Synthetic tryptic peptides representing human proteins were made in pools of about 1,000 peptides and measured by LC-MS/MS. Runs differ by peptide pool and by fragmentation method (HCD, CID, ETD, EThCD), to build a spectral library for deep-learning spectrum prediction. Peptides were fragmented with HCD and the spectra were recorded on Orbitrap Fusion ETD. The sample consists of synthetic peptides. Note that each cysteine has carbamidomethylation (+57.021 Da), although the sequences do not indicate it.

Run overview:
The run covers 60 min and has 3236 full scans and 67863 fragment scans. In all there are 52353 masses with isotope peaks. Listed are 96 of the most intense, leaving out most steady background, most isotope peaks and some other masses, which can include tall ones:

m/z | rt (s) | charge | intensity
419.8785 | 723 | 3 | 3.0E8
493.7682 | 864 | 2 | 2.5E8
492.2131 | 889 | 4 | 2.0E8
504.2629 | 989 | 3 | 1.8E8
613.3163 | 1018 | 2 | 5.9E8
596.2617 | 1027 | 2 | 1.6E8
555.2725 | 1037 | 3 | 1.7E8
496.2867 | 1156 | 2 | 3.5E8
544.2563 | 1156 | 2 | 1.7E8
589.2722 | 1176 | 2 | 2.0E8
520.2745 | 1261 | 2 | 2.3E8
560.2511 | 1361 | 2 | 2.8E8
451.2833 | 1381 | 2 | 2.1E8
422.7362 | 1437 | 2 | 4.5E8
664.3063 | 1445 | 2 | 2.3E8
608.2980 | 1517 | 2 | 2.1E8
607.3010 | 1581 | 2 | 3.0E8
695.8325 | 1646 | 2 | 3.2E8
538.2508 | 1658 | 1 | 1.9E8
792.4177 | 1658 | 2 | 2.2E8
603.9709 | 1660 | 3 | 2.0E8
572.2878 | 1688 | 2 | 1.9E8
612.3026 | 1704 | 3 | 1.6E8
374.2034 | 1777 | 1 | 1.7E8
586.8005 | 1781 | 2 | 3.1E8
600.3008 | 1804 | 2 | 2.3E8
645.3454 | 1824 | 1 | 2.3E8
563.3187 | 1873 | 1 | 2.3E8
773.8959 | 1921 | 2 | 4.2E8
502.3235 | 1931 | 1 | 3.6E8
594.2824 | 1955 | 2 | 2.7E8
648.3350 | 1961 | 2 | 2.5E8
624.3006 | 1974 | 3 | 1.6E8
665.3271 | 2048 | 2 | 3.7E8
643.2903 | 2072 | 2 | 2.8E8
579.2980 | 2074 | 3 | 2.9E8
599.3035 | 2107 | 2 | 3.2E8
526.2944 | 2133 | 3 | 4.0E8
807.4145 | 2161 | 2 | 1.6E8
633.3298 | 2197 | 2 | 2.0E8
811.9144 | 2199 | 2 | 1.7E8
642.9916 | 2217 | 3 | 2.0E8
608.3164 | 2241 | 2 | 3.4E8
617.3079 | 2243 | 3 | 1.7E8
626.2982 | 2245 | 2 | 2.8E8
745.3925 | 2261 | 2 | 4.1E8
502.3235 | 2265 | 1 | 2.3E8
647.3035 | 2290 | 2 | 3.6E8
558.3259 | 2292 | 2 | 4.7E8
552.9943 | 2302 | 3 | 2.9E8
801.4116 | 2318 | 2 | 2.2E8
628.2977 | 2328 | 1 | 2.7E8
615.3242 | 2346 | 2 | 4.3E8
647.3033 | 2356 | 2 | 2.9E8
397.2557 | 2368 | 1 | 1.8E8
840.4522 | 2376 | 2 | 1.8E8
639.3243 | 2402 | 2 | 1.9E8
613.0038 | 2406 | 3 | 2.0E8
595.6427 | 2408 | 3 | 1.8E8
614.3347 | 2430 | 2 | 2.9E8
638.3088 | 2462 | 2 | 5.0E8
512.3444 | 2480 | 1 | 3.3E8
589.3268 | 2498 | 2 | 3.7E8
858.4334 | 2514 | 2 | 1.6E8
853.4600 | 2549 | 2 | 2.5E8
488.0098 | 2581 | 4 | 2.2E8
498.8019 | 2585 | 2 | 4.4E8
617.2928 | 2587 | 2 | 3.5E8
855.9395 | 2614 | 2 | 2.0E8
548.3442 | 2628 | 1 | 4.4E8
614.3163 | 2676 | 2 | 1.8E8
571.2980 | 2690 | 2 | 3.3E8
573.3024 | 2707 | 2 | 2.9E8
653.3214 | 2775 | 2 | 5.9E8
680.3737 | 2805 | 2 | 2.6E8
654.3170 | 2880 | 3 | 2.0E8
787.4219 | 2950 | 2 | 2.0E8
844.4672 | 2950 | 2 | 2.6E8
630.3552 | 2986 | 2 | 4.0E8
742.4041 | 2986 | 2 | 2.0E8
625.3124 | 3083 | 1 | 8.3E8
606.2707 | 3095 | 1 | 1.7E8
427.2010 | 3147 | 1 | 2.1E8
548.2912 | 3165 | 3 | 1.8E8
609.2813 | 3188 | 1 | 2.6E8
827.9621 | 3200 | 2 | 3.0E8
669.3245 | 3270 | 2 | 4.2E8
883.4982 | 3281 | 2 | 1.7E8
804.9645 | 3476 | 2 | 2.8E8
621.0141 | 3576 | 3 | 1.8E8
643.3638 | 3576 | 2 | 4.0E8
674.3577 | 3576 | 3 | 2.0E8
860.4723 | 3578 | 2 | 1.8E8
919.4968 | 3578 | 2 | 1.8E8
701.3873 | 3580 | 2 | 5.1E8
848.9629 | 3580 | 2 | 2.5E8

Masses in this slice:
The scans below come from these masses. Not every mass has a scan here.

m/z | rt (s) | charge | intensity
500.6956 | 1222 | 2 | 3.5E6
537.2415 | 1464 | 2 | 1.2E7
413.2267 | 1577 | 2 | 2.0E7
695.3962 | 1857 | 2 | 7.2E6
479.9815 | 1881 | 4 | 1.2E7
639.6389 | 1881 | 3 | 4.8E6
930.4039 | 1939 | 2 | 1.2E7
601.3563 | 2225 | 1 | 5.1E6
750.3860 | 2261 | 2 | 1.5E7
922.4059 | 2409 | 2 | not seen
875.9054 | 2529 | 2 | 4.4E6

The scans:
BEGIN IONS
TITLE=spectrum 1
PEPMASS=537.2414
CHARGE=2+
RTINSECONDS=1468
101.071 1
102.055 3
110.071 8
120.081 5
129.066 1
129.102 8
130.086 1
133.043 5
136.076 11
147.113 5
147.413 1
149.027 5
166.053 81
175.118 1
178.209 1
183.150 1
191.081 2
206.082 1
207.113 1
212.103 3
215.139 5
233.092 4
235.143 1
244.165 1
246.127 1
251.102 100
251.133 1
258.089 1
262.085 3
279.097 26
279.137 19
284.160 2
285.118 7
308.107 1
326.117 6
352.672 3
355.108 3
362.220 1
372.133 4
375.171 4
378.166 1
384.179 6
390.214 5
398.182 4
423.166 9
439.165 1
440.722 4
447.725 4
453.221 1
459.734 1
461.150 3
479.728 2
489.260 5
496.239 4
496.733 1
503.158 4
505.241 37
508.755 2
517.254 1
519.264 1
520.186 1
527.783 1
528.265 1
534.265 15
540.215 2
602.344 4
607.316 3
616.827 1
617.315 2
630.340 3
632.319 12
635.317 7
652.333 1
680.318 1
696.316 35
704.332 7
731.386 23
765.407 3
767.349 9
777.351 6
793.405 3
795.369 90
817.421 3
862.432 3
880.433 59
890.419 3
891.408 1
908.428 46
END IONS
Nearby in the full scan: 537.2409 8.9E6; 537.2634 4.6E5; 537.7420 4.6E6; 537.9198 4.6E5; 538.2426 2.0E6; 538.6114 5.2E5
Best match: DYVRTCIM(ox) (prob. 0.99)
Labelled peaks:
166.05  y1
279.14  y2
439.17  y3
540.22  y4
696.32  y5
479.73  y7^2+
279.10  b2
378.17  b3
534.27  b4
635.32  b5
908.43  b7
102.06  y1-64
215.14  y2-64
375.17  y3-64
632.32  y5-64
731.39  y6-64
447.73  y7-64^2+
890.42  b7-18
891.41  b7-17
251.10  a2
607.32  a5
880.43  a7
505.24  prec-64^2+
262.09  int(TC)
517.25  int(VRTC)
133.04  immonium C(cam)
136.08  immonium Y

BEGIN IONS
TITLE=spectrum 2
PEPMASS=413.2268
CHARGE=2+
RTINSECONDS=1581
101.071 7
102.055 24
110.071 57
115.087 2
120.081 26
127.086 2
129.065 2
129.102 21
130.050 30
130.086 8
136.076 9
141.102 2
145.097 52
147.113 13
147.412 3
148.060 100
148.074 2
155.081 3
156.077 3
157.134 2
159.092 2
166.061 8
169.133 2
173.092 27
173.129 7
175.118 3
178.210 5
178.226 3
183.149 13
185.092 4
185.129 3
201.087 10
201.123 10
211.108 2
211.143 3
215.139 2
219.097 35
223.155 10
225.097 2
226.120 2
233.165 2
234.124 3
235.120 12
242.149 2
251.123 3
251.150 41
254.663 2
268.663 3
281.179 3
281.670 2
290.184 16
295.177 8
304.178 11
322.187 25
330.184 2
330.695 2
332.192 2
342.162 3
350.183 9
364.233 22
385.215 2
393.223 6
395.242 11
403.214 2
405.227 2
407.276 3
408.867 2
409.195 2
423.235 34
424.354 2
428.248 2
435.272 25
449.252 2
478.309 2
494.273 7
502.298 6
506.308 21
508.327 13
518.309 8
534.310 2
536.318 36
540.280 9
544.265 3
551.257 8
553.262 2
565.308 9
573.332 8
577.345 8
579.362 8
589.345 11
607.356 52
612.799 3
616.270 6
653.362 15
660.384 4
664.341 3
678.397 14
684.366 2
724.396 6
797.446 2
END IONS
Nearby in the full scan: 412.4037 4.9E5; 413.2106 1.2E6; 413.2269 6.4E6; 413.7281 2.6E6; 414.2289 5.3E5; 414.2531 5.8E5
Best match: TALHLAAE (prob. 0.99)
Labelled peaks:
148.06  y1
219.10  y2
403.21  y4
540.28  y5
653.36  y6
724.40  y7
173.09  b2
423.24  b4
536.32  b5
268.66  b5^2+
607.36  b6
304.18  b6^2+
678.40  b7
130.05  y1-18
201.09  y2-18
155.08  b2-18
405.23  b4-18
518.31  b5-18
589.35  b6-18
295.18  b6-18^2+
660.38  b7-18
330.70  b7-18^2+
145.10  a2
395.24  a4
508.33  a5
579.36  a6
157.13  int(AL-28)
185.13  int(AL)
223.16  int(LH-28)
251.15  int(LH)
322.19  int(ALH)
364.23  int(LHL)
393.22  int(HLAA)
435.27  int(ALHL)
102.06  immonium E
110.07  immonium H

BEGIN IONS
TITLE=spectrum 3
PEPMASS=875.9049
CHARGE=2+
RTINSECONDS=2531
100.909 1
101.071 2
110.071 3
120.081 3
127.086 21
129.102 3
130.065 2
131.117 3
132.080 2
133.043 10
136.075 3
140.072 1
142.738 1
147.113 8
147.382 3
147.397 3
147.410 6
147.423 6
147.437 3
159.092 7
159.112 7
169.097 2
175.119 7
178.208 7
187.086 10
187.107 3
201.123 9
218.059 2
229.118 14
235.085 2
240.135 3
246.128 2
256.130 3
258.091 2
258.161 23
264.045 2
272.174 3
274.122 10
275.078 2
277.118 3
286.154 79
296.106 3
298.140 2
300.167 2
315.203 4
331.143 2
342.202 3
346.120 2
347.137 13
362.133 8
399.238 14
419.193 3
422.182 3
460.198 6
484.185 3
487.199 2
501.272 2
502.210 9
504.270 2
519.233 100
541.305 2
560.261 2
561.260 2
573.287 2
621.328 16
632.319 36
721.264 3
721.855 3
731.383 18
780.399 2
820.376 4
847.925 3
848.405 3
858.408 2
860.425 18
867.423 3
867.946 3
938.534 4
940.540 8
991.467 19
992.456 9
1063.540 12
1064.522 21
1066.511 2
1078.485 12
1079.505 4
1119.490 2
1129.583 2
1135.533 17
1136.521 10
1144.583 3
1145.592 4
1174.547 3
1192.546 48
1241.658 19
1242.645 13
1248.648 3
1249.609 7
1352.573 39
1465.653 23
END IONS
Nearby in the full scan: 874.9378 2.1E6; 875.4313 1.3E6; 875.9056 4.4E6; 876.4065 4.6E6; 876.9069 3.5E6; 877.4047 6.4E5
Best match: VWLCGGSMEVLPCSR (prob. 0.99)
Labelled peaks:
175.12  y1
422.18  y3
519.23  y4
632.32  y5
731.38  y6
860.43  y7
991.47  y8
1078.49  y9
1135.53  y10
1192.55  y11
1352.57  y12
1465.65  y13
286.15  b2
399.24  b3
1119.49  b10
502.21  y4-17
1174.55  y11-18
258.16  a2
201.12  int(EV-28)
218.06  int(CG)
229.12  int(EV)
246.13  int(LC-28)
258.09  int(PC)
272.17  int(WL-28)
274.12  int(LC)
275.08  int(CGG)
300.17  int(WL)
331.14  int(LCG)
342.20  int(EVL)
460.20  int(WLC)
133.04  immonium C(cam)
159.09  immonium W
992.46  y8 M+1
1079.51  y9 M+1
1136.52  y10 M+1

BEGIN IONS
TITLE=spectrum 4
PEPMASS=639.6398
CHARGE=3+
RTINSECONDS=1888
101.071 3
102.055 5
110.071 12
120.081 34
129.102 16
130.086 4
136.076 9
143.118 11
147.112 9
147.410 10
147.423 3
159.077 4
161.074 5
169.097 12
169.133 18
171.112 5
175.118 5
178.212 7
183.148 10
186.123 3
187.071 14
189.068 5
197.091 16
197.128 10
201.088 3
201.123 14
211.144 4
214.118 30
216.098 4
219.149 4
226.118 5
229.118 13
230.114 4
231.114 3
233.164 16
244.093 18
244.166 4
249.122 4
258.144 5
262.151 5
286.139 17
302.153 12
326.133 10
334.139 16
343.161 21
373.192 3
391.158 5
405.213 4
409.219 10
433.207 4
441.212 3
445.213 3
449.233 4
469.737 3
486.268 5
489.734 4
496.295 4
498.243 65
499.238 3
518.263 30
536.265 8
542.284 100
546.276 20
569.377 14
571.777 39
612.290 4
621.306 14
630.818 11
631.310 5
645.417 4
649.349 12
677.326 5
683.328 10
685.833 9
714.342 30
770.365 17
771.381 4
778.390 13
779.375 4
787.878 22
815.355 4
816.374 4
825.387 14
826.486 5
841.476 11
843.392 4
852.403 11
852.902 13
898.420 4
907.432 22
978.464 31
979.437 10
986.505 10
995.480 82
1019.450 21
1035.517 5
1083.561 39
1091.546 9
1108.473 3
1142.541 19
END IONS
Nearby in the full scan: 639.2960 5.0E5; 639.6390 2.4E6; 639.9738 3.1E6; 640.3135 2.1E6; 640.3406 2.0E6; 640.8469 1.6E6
Best match: VNEFGEVFPQSHHFSR (prob. 0.99)
Labelled peaks:
175.12  y1
262.15  y2
409.22  y3
546.28  y4
683.33  y5
770.37  y6
898.42  y7
995.48  y8
498.24  y8^2+
1142.54  y9
571.78  y9^2+
621.31  y10^2+
685.83  y11^2+
714.34  y12^2+
787.88  y13^2+
852.40  y14^2+
214.12  b2
343.16  b3
978.46  y8-17
489.73  y8-17^2+
843.39  y14-18^2+
197.09  b2-17
326.13  b3-17
186.12  a2
159.08  int(GE-28)
187.07  int(GE)
201.12  int(EV-28)
216.10  int(QS)
226.12  int(PQ)
229.12  int(EV)
244.09  int(NE)
286.14  int(GEV)
334.14  int(EFG)
373.19  int(FPQ)
391.16  int(NEF)
433.21  int(FGEV)
101.07  immonium Q
102.06  immonium E
110.07  immonium H
120.08  immonium F
771.38  y6 M+1
852.90  y14^2+ M+1

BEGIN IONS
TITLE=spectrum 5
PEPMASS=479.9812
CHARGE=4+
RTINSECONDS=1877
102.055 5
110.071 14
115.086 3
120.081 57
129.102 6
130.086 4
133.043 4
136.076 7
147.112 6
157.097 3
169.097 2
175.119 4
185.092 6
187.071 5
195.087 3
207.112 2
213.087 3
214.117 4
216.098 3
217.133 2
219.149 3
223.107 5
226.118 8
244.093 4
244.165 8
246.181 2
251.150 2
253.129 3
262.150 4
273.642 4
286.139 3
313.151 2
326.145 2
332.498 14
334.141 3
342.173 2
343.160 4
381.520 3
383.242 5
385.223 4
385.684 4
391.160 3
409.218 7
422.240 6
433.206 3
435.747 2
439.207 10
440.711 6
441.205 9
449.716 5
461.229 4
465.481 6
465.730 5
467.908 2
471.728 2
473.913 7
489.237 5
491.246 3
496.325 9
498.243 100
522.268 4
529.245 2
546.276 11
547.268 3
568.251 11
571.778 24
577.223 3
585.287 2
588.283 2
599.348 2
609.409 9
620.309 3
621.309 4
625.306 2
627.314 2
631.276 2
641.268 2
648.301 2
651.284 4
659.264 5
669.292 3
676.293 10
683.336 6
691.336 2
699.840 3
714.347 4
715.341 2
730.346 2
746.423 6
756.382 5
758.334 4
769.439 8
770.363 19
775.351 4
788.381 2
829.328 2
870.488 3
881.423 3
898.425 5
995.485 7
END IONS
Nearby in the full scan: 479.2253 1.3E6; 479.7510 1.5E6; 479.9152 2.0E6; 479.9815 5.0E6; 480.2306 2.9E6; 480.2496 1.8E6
Same neutral mass as scan 4, in a different charge state and at about the same time. Recurring here: scan 4's y5, y6, y7, y8, y8^2+, y9^2+, y10^2+ and y12^2+.
Best match: VNEFGEVFPQSHHFSR (prob. 0.99)
Labelled peaks:
175.12  y1
262.15  y2
409.22  y3
546.28  y4
273.64  y4^2+
683.34  y5
342.17  y5^2+
770.36  y6
385.68  y6^2+
898.43  y7
449.72  y7^2+
995.49  y8
498.24  y8^2+
332.50  y8^3+
571.78  y9^2+
381.52  y9^3+
621.31  y10^2+
714.35  y12^2+
214.12  b2
343.16  b3
676.29  b6
775.35  b7
440.71  y7-18^2+
441.21  y7-17^2+
489.24  y8-18^2+
529.25  b5-18
659.26  b6-17
758.33  b7-17
648.30  a6
187.07  int(GE)
216.10  int(QS)
226.12  int(PQ)
244.09  int(NE)
286.14  int(GEV)
313.15  int(PQS)
334.14  int(EFG)
391.16  int(NEF)
433.21  int(FGEV)
102.06  immonium E
110.07  immonium H
120.08  immonium F

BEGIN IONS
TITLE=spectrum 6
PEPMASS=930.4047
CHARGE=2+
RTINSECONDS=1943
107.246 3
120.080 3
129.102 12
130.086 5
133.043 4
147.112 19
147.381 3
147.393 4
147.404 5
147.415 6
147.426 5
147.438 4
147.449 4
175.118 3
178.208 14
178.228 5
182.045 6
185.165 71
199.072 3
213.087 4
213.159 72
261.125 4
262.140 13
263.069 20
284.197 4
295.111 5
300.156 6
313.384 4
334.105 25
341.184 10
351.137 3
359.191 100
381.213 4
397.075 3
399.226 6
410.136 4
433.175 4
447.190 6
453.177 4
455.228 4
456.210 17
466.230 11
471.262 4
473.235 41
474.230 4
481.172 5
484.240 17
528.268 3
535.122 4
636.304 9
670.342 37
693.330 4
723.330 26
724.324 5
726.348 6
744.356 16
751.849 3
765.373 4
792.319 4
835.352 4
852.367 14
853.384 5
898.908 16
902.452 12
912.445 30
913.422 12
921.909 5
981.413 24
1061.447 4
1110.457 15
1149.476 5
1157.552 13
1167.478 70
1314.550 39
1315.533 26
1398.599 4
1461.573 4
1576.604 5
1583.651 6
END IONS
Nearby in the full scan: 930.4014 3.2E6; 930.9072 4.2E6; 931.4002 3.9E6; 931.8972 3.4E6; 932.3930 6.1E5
Best match: VLADM(ox)FGEEESYNPDK (prob. 0.99)
Labelled peaks:
147.11  y1
262.14  y2
359.19  y3
473.24  y4
636.30  y5
723.33  y6
852.37  y7
981.41  y8
1110.46  y9
1167.48  y10
1314.55  y11
1461.57  y12
1576.60  y13
213.16  b2
284.20  b3
399.23  b4
693.33  b6
129.10  y1-18
130.09  y1-17
341.18  y3-18
455.23  y4-18
456.21  y4-17
835.35  y7-17
1149.48  y10-18
1583.65  y14-64
381.21  b4-18
185.17  a2
213.09  int(PD)
263.07  int(DM(ox))
295.11  int(M(ox)F)
300.16  int(LAD)
334.11  int(ADM(ox))
410.14  int(DM(ox)F)
447.19  int(LADM(ox))
481.17  int(ADM(ox)F)
120.08  immonium F
474.23  y4 M+1
724.32  y6 M+1
853.38  y7 M+1
1315.53  y11 M+1

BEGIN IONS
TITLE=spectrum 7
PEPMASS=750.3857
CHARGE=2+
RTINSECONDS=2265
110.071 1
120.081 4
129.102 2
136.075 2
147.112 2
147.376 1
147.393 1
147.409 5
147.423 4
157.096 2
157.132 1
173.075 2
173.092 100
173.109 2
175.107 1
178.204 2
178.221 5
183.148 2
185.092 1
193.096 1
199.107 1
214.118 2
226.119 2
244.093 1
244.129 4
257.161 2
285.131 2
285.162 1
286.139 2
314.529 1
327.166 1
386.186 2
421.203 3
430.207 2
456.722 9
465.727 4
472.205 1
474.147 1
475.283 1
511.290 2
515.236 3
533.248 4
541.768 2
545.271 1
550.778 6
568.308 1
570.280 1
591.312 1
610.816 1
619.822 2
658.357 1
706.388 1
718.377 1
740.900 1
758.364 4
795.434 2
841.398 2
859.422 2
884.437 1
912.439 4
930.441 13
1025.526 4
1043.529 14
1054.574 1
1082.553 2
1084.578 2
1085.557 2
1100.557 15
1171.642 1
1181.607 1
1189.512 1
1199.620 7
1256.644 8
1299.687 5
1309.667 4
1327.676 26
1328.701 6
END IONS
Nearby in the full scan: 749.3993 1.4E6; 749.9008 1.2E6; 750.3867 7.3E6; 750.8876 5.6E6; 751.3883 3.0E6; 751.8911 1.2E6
Best match: FHTFPQTAIGVGAPG (prob. 0.99)
Labelled peaks:
173.09  y2
244.13  y3
285.13  b2
386.19  b3
533.25  b4
758.36  b6
859.42  b7
430.21  b7^2+
930.44  b8
465.73  b8^2+
1043.53  b9
1100.56  b10
550.78  b10^2+
1199.62  b11
1256.64  b12
1327.68  b13
226.12  y3-18
515.24  b4-18
841.40  b7-18
421.20  b7-18^2+
912.44  b8-18
456.72  b8-18^2+
1025.53  b9-18
1082.55  b10-18
541.77  b10-18^2+
1181.61  b11-18
591.31  b11-18^2+
619.82  b12-18^2+
1309.67  b13-18
1299.69  a13
129.10  int(GV-28)
157.10  int(GV)
214.12  int(GVG)
327.17  int(PQT)
511.29  int(PQTAI)
568.31  int(PQTAIG)
110.07  immonium H
120.08  immonium F
1328.70  b13 M+1

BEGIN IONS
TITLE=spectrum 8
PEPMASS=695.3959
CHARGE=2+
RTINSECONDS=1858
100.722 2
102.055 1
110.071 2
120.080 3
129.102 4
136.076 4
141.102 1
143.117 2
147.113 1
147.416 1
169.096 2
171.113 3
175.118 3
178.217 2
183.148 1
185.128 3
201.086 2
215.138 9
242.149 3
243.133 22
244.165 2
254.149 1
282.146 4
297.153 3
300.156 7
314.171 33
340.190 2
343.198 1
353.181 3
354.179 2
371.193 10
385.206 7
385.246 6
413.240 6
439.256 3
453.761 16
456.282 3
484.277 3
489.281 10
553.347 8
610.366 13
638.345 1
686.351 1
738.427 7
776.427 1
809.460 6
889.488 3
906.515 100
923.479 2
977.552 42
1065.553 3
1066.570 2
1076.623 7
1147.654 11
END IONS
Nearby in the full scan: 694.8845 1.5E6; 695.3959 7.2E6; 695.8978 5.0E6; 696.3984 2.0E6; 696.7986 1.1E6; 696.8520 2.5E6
Best match: IEAVAPAQGPPALR (prob. 0.99)
Labelled peaks:
175.12  y1
553.35  y5
610.37  y6
738.43  y7
809.46  y8
906.52  y9
453.76  y9^2+
977.55  y10
489.28  y10^2+
1076.62  y11
1147.65  y12
243.13  b2
314.17  b3
413.24  b4
484.28  b5
889.49  y9-17
215.14  a2
385.25  a4
456.28  a5
141.10  int(AP-28)
143.12  int(AV-28)
169.10  int(AP)
171.11  int(AV)
185.13  int(AL)
201.09  int(EA)
242.15  int(AVA)
282.15  int(EAV-18)
297.15  int(PAQ)
300.16  int(EAV)
354.18  int(PAQG)
371.19  int(EAVA)
102.06  immonium E

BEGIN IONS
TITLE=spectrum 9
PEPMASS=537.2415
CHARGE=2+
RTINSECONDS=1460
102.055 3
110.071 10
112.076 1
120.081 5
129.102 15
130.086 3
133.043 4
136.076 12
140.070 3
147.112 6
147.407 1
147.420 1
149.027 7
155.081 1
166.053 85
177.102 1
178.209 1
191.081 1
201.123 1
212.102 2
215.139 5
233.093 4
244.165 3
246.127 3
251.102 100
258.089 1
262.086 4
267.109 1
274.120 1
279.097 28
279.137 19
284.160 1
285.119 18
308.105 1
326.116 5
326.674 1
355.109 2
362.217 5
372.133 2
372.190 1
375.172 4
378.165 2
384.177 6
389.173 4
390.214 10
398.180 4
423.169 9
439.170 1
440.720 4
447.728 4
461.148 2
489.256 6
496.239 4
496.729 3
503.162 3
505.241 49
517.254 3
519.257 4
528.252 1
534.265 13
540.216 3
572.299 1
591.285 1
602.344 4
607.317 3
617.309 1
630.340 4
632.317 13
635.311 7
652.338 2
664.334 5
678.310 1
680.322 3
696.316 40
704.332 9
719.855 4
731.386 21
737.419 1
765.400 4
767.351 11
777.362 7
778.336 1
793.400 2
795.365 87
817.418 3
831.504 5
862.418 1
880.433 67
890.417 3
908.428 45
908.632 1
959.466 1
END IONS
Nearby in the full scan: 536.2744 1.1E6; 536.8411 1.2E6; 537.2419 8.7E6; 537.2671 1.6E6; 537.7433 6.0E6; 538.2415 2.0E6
The same precursor as scan 1 and at about the same time. The peaks in common include scan 1's b4, b5, b7, y1, y2, y3, y4 and y5.
Best match: DYVRTCIM(ox) (prob. 0.99)
Labelled peaks:
166.05  y1
279.14  y2
439.17  y3
540.22  y4
696.32  y5
279.10  b2
378.17  b3
534.27  b4
635.31  b5
398.18  b6^2+
908.43  b7
102.06  y1-64
215.14  y2-64
375.17  y3-64
632.32  y5-64
678.31  y5-18
731.39  y6-64
617.31  b5-18
389.17  b6-18^2+
890.42  b7-18
251.10  a2
607.32  a5
880.43  a7
505.24  prec-64^2+
246.13  int(CI-28)
262.09  int(TC)
274.12  int(CI)
517.25  int(VRTC)
133.04  immonium C(cam)
136.08  immonium Y

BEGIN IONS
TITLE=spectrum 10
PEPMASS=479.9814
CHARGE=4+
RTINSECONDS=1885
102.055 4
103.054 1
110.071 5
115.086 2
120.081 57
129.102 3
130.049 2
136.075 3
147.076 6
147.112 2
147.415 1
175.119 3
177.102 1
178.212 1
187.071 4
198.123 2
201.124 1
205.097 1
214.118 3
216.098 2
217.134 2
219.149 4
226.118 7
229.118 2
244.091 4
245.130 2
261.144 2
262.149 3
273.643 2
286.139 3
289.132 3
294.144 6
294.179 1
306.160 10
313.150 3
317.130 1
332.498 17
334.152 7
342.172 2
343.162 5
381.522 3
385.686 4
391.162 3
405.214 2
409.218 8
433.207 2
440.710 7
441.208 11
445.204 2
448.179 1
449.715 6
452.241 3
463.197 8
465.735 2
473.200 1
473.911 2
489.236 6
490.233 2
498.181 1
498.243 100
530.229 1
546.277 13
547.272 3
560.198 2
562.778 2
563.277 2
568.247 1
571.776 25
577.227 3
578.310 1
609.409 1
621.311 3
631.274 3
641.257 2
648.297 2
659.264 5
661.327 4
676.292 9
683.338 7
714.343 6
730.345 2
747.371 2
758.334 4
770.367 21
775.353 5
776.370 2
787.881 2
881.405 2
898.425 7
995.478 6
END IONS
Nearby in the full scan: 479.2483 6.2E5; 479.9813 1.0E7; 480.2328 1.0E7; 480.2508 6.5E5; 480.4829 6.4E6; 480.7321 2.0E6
The same precursor as scan 5 and at about the same time. Shared peaks include that scan's y7^2+, y8, y8^2+, y8^3+, y9^2+, y9^3+, y10^2+ and y12^2+.
Best match: VNEFGEVFPQSHHFSR (prob. 0.99)
Labelled peaks:
175.12  y1
262.15  y2
409.22  y3
546.28  y4
273.64  y4^2+
683.34  y5
342.17  y5^2+
770.37  y6
385.69  y6^2+
898.43  y7
449.72  y7^2+
995.48  y8
498.24  y8^2+
332.50  y8^3+
571.78  y9^2+
381.52  y9^3+
621.31  y10^2+
714.34  y12^2+
787.88  y13^2+
214.12  b2
343.16  b3
490.23  b4
676.29  b6
775.35  b7
881.41  y7-17
440.71  y7-18^2+
441.21  y7-17^2+
489.24  y8-18^2+
562.78  y9-18^2+
473.20  b4-17
530.23  b5-17
659.26  b6-17
758.33  b7-17
648.30  a6
747.37  a7
177.10  int(FG-28)
187.07  int(GE)
198.12  int(PQ-28)
201.12  int(EV-28)
205.10  int(FG)
216.10  int(QS)
217.13  int(FP-28)
226.12  int(PQ)
229.12  int(EV)
244.09  int(NE)
245.13  int(FP)
286.14  int(GEV)
313.15  int(PQS)
391.16  int(NEF)
433.21  int(FGEV)
448.18  int(NEFG)
102.06  immonium E
110.07  immonium H
120.08  immonium F
547.27  y4 M+1
563.28  y9-18^2+ M+1

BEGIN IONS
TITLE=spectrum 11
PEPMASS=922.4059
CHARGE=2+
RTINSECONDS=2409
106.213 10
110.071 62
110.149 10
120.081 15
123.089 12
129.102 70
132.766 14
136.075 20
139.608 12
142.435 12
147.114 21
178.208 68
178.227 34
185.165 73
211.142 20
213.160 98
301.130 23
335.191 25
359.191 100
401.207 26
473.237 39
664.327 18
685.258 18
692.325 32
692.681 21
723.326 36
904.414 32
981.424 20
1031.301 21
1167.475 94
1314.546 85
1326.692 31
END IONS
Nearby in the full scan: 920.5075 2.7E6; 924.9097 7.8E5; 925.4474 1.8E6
Compared with scan 6, this peptide measures about 16.00 Da lighter. The peaks in common include that scan's b2, y1, y3, y4, y6, y8, y10 and y11.
Best match: VLADMFGEEESYNPDK (prob. 0.99)
Labelled peaks:
147.11  y1
359.19  y3
473.24  y4
723.33  y6
981.42  y8
1167.48  y10
1314.55  y11
213.16  b2
129.10  y1-18
185.17  a2
120.08  immonium F
136.08  immonium Y

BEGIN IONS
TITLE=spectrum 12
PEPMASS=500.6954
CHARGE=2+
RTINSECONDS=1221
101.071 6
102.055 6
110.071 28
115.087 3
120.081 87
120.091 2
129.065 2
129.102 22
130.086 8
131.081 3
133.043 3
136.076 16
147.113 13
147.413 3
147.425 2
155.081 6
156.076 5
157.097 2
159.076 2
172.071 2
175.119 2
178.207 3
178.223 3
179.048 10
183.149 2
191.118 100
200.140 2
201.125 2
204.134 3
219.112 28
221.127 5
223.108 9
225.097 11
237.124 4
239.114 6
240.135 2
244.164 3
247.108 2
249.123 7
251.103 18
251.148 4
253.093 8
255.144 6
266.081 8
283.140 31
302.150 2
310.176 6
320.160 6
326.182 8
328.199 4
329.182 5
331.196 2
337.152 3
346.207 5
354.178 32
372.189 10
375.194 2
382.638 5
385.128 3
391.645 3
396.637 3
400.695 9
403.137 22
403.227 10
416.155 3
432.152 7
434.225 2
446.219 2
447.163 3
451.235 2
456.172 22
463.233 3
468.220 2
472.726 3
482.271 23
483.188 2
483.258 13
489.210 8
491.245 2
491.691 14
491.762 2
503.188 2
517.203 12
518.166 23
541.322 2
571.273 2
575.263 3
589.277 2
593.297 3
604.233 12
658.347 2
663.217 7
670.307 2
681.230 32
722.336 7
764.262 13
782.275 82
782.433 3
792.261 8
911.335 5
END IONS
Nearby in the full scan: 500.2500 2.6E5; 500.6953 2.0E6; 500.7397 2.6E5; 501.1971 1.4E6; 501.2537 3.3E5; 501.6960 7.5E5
Best match: AFTYDHSC (prob. 0.99)
Labelled peaks:
179.05  y1
266.08  y2
403.14  y3
518.17  y4
681.23  y5
782.28  y6
391.65  y6^2+
219.11  b2
320.16  b3
385.13  y3-18
663.22  y5-18
764.26  y6-18
382.64  y6-18^2+
911.34  y7-18
456.17  y7-18^2+
302.15  b3-18
191.12  a2
491.69  prec-18^2+
221.13  int(FT-28)
225.10  int(HS)
249.12  int(FT)
253.09  int(DH)
416.16  int(YDH)
503.19  int(YDHS)
517.20  int(TYDH)
110.07  immonium H
120.08  immonium F
133.04  immonium C(cam)
136.08  immonium Y

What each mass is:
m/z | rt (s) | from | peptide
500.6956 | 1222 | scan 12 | AFTYDHSC
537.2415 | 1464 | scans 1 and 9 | DYVRTCIM(ox)
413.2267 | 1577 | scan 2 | TALHLAAE
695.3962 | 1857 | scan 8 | IEAVAPAQGPPALR
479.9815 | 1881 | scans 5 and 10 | VNEFGEVFPQSHHFSR
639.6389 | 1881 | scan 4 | VNEFGEVFPQSHHFSR
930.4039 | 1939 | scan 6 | VLADM(ox)FGEEESYNPDK
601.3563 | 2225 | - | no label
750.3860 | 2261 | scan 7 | FHTFPQTAIGVGAPG
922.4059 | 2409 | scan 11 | VLADMFGEEESYNPDK
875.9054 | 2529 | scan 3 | VWLCGGSMEVLPCSR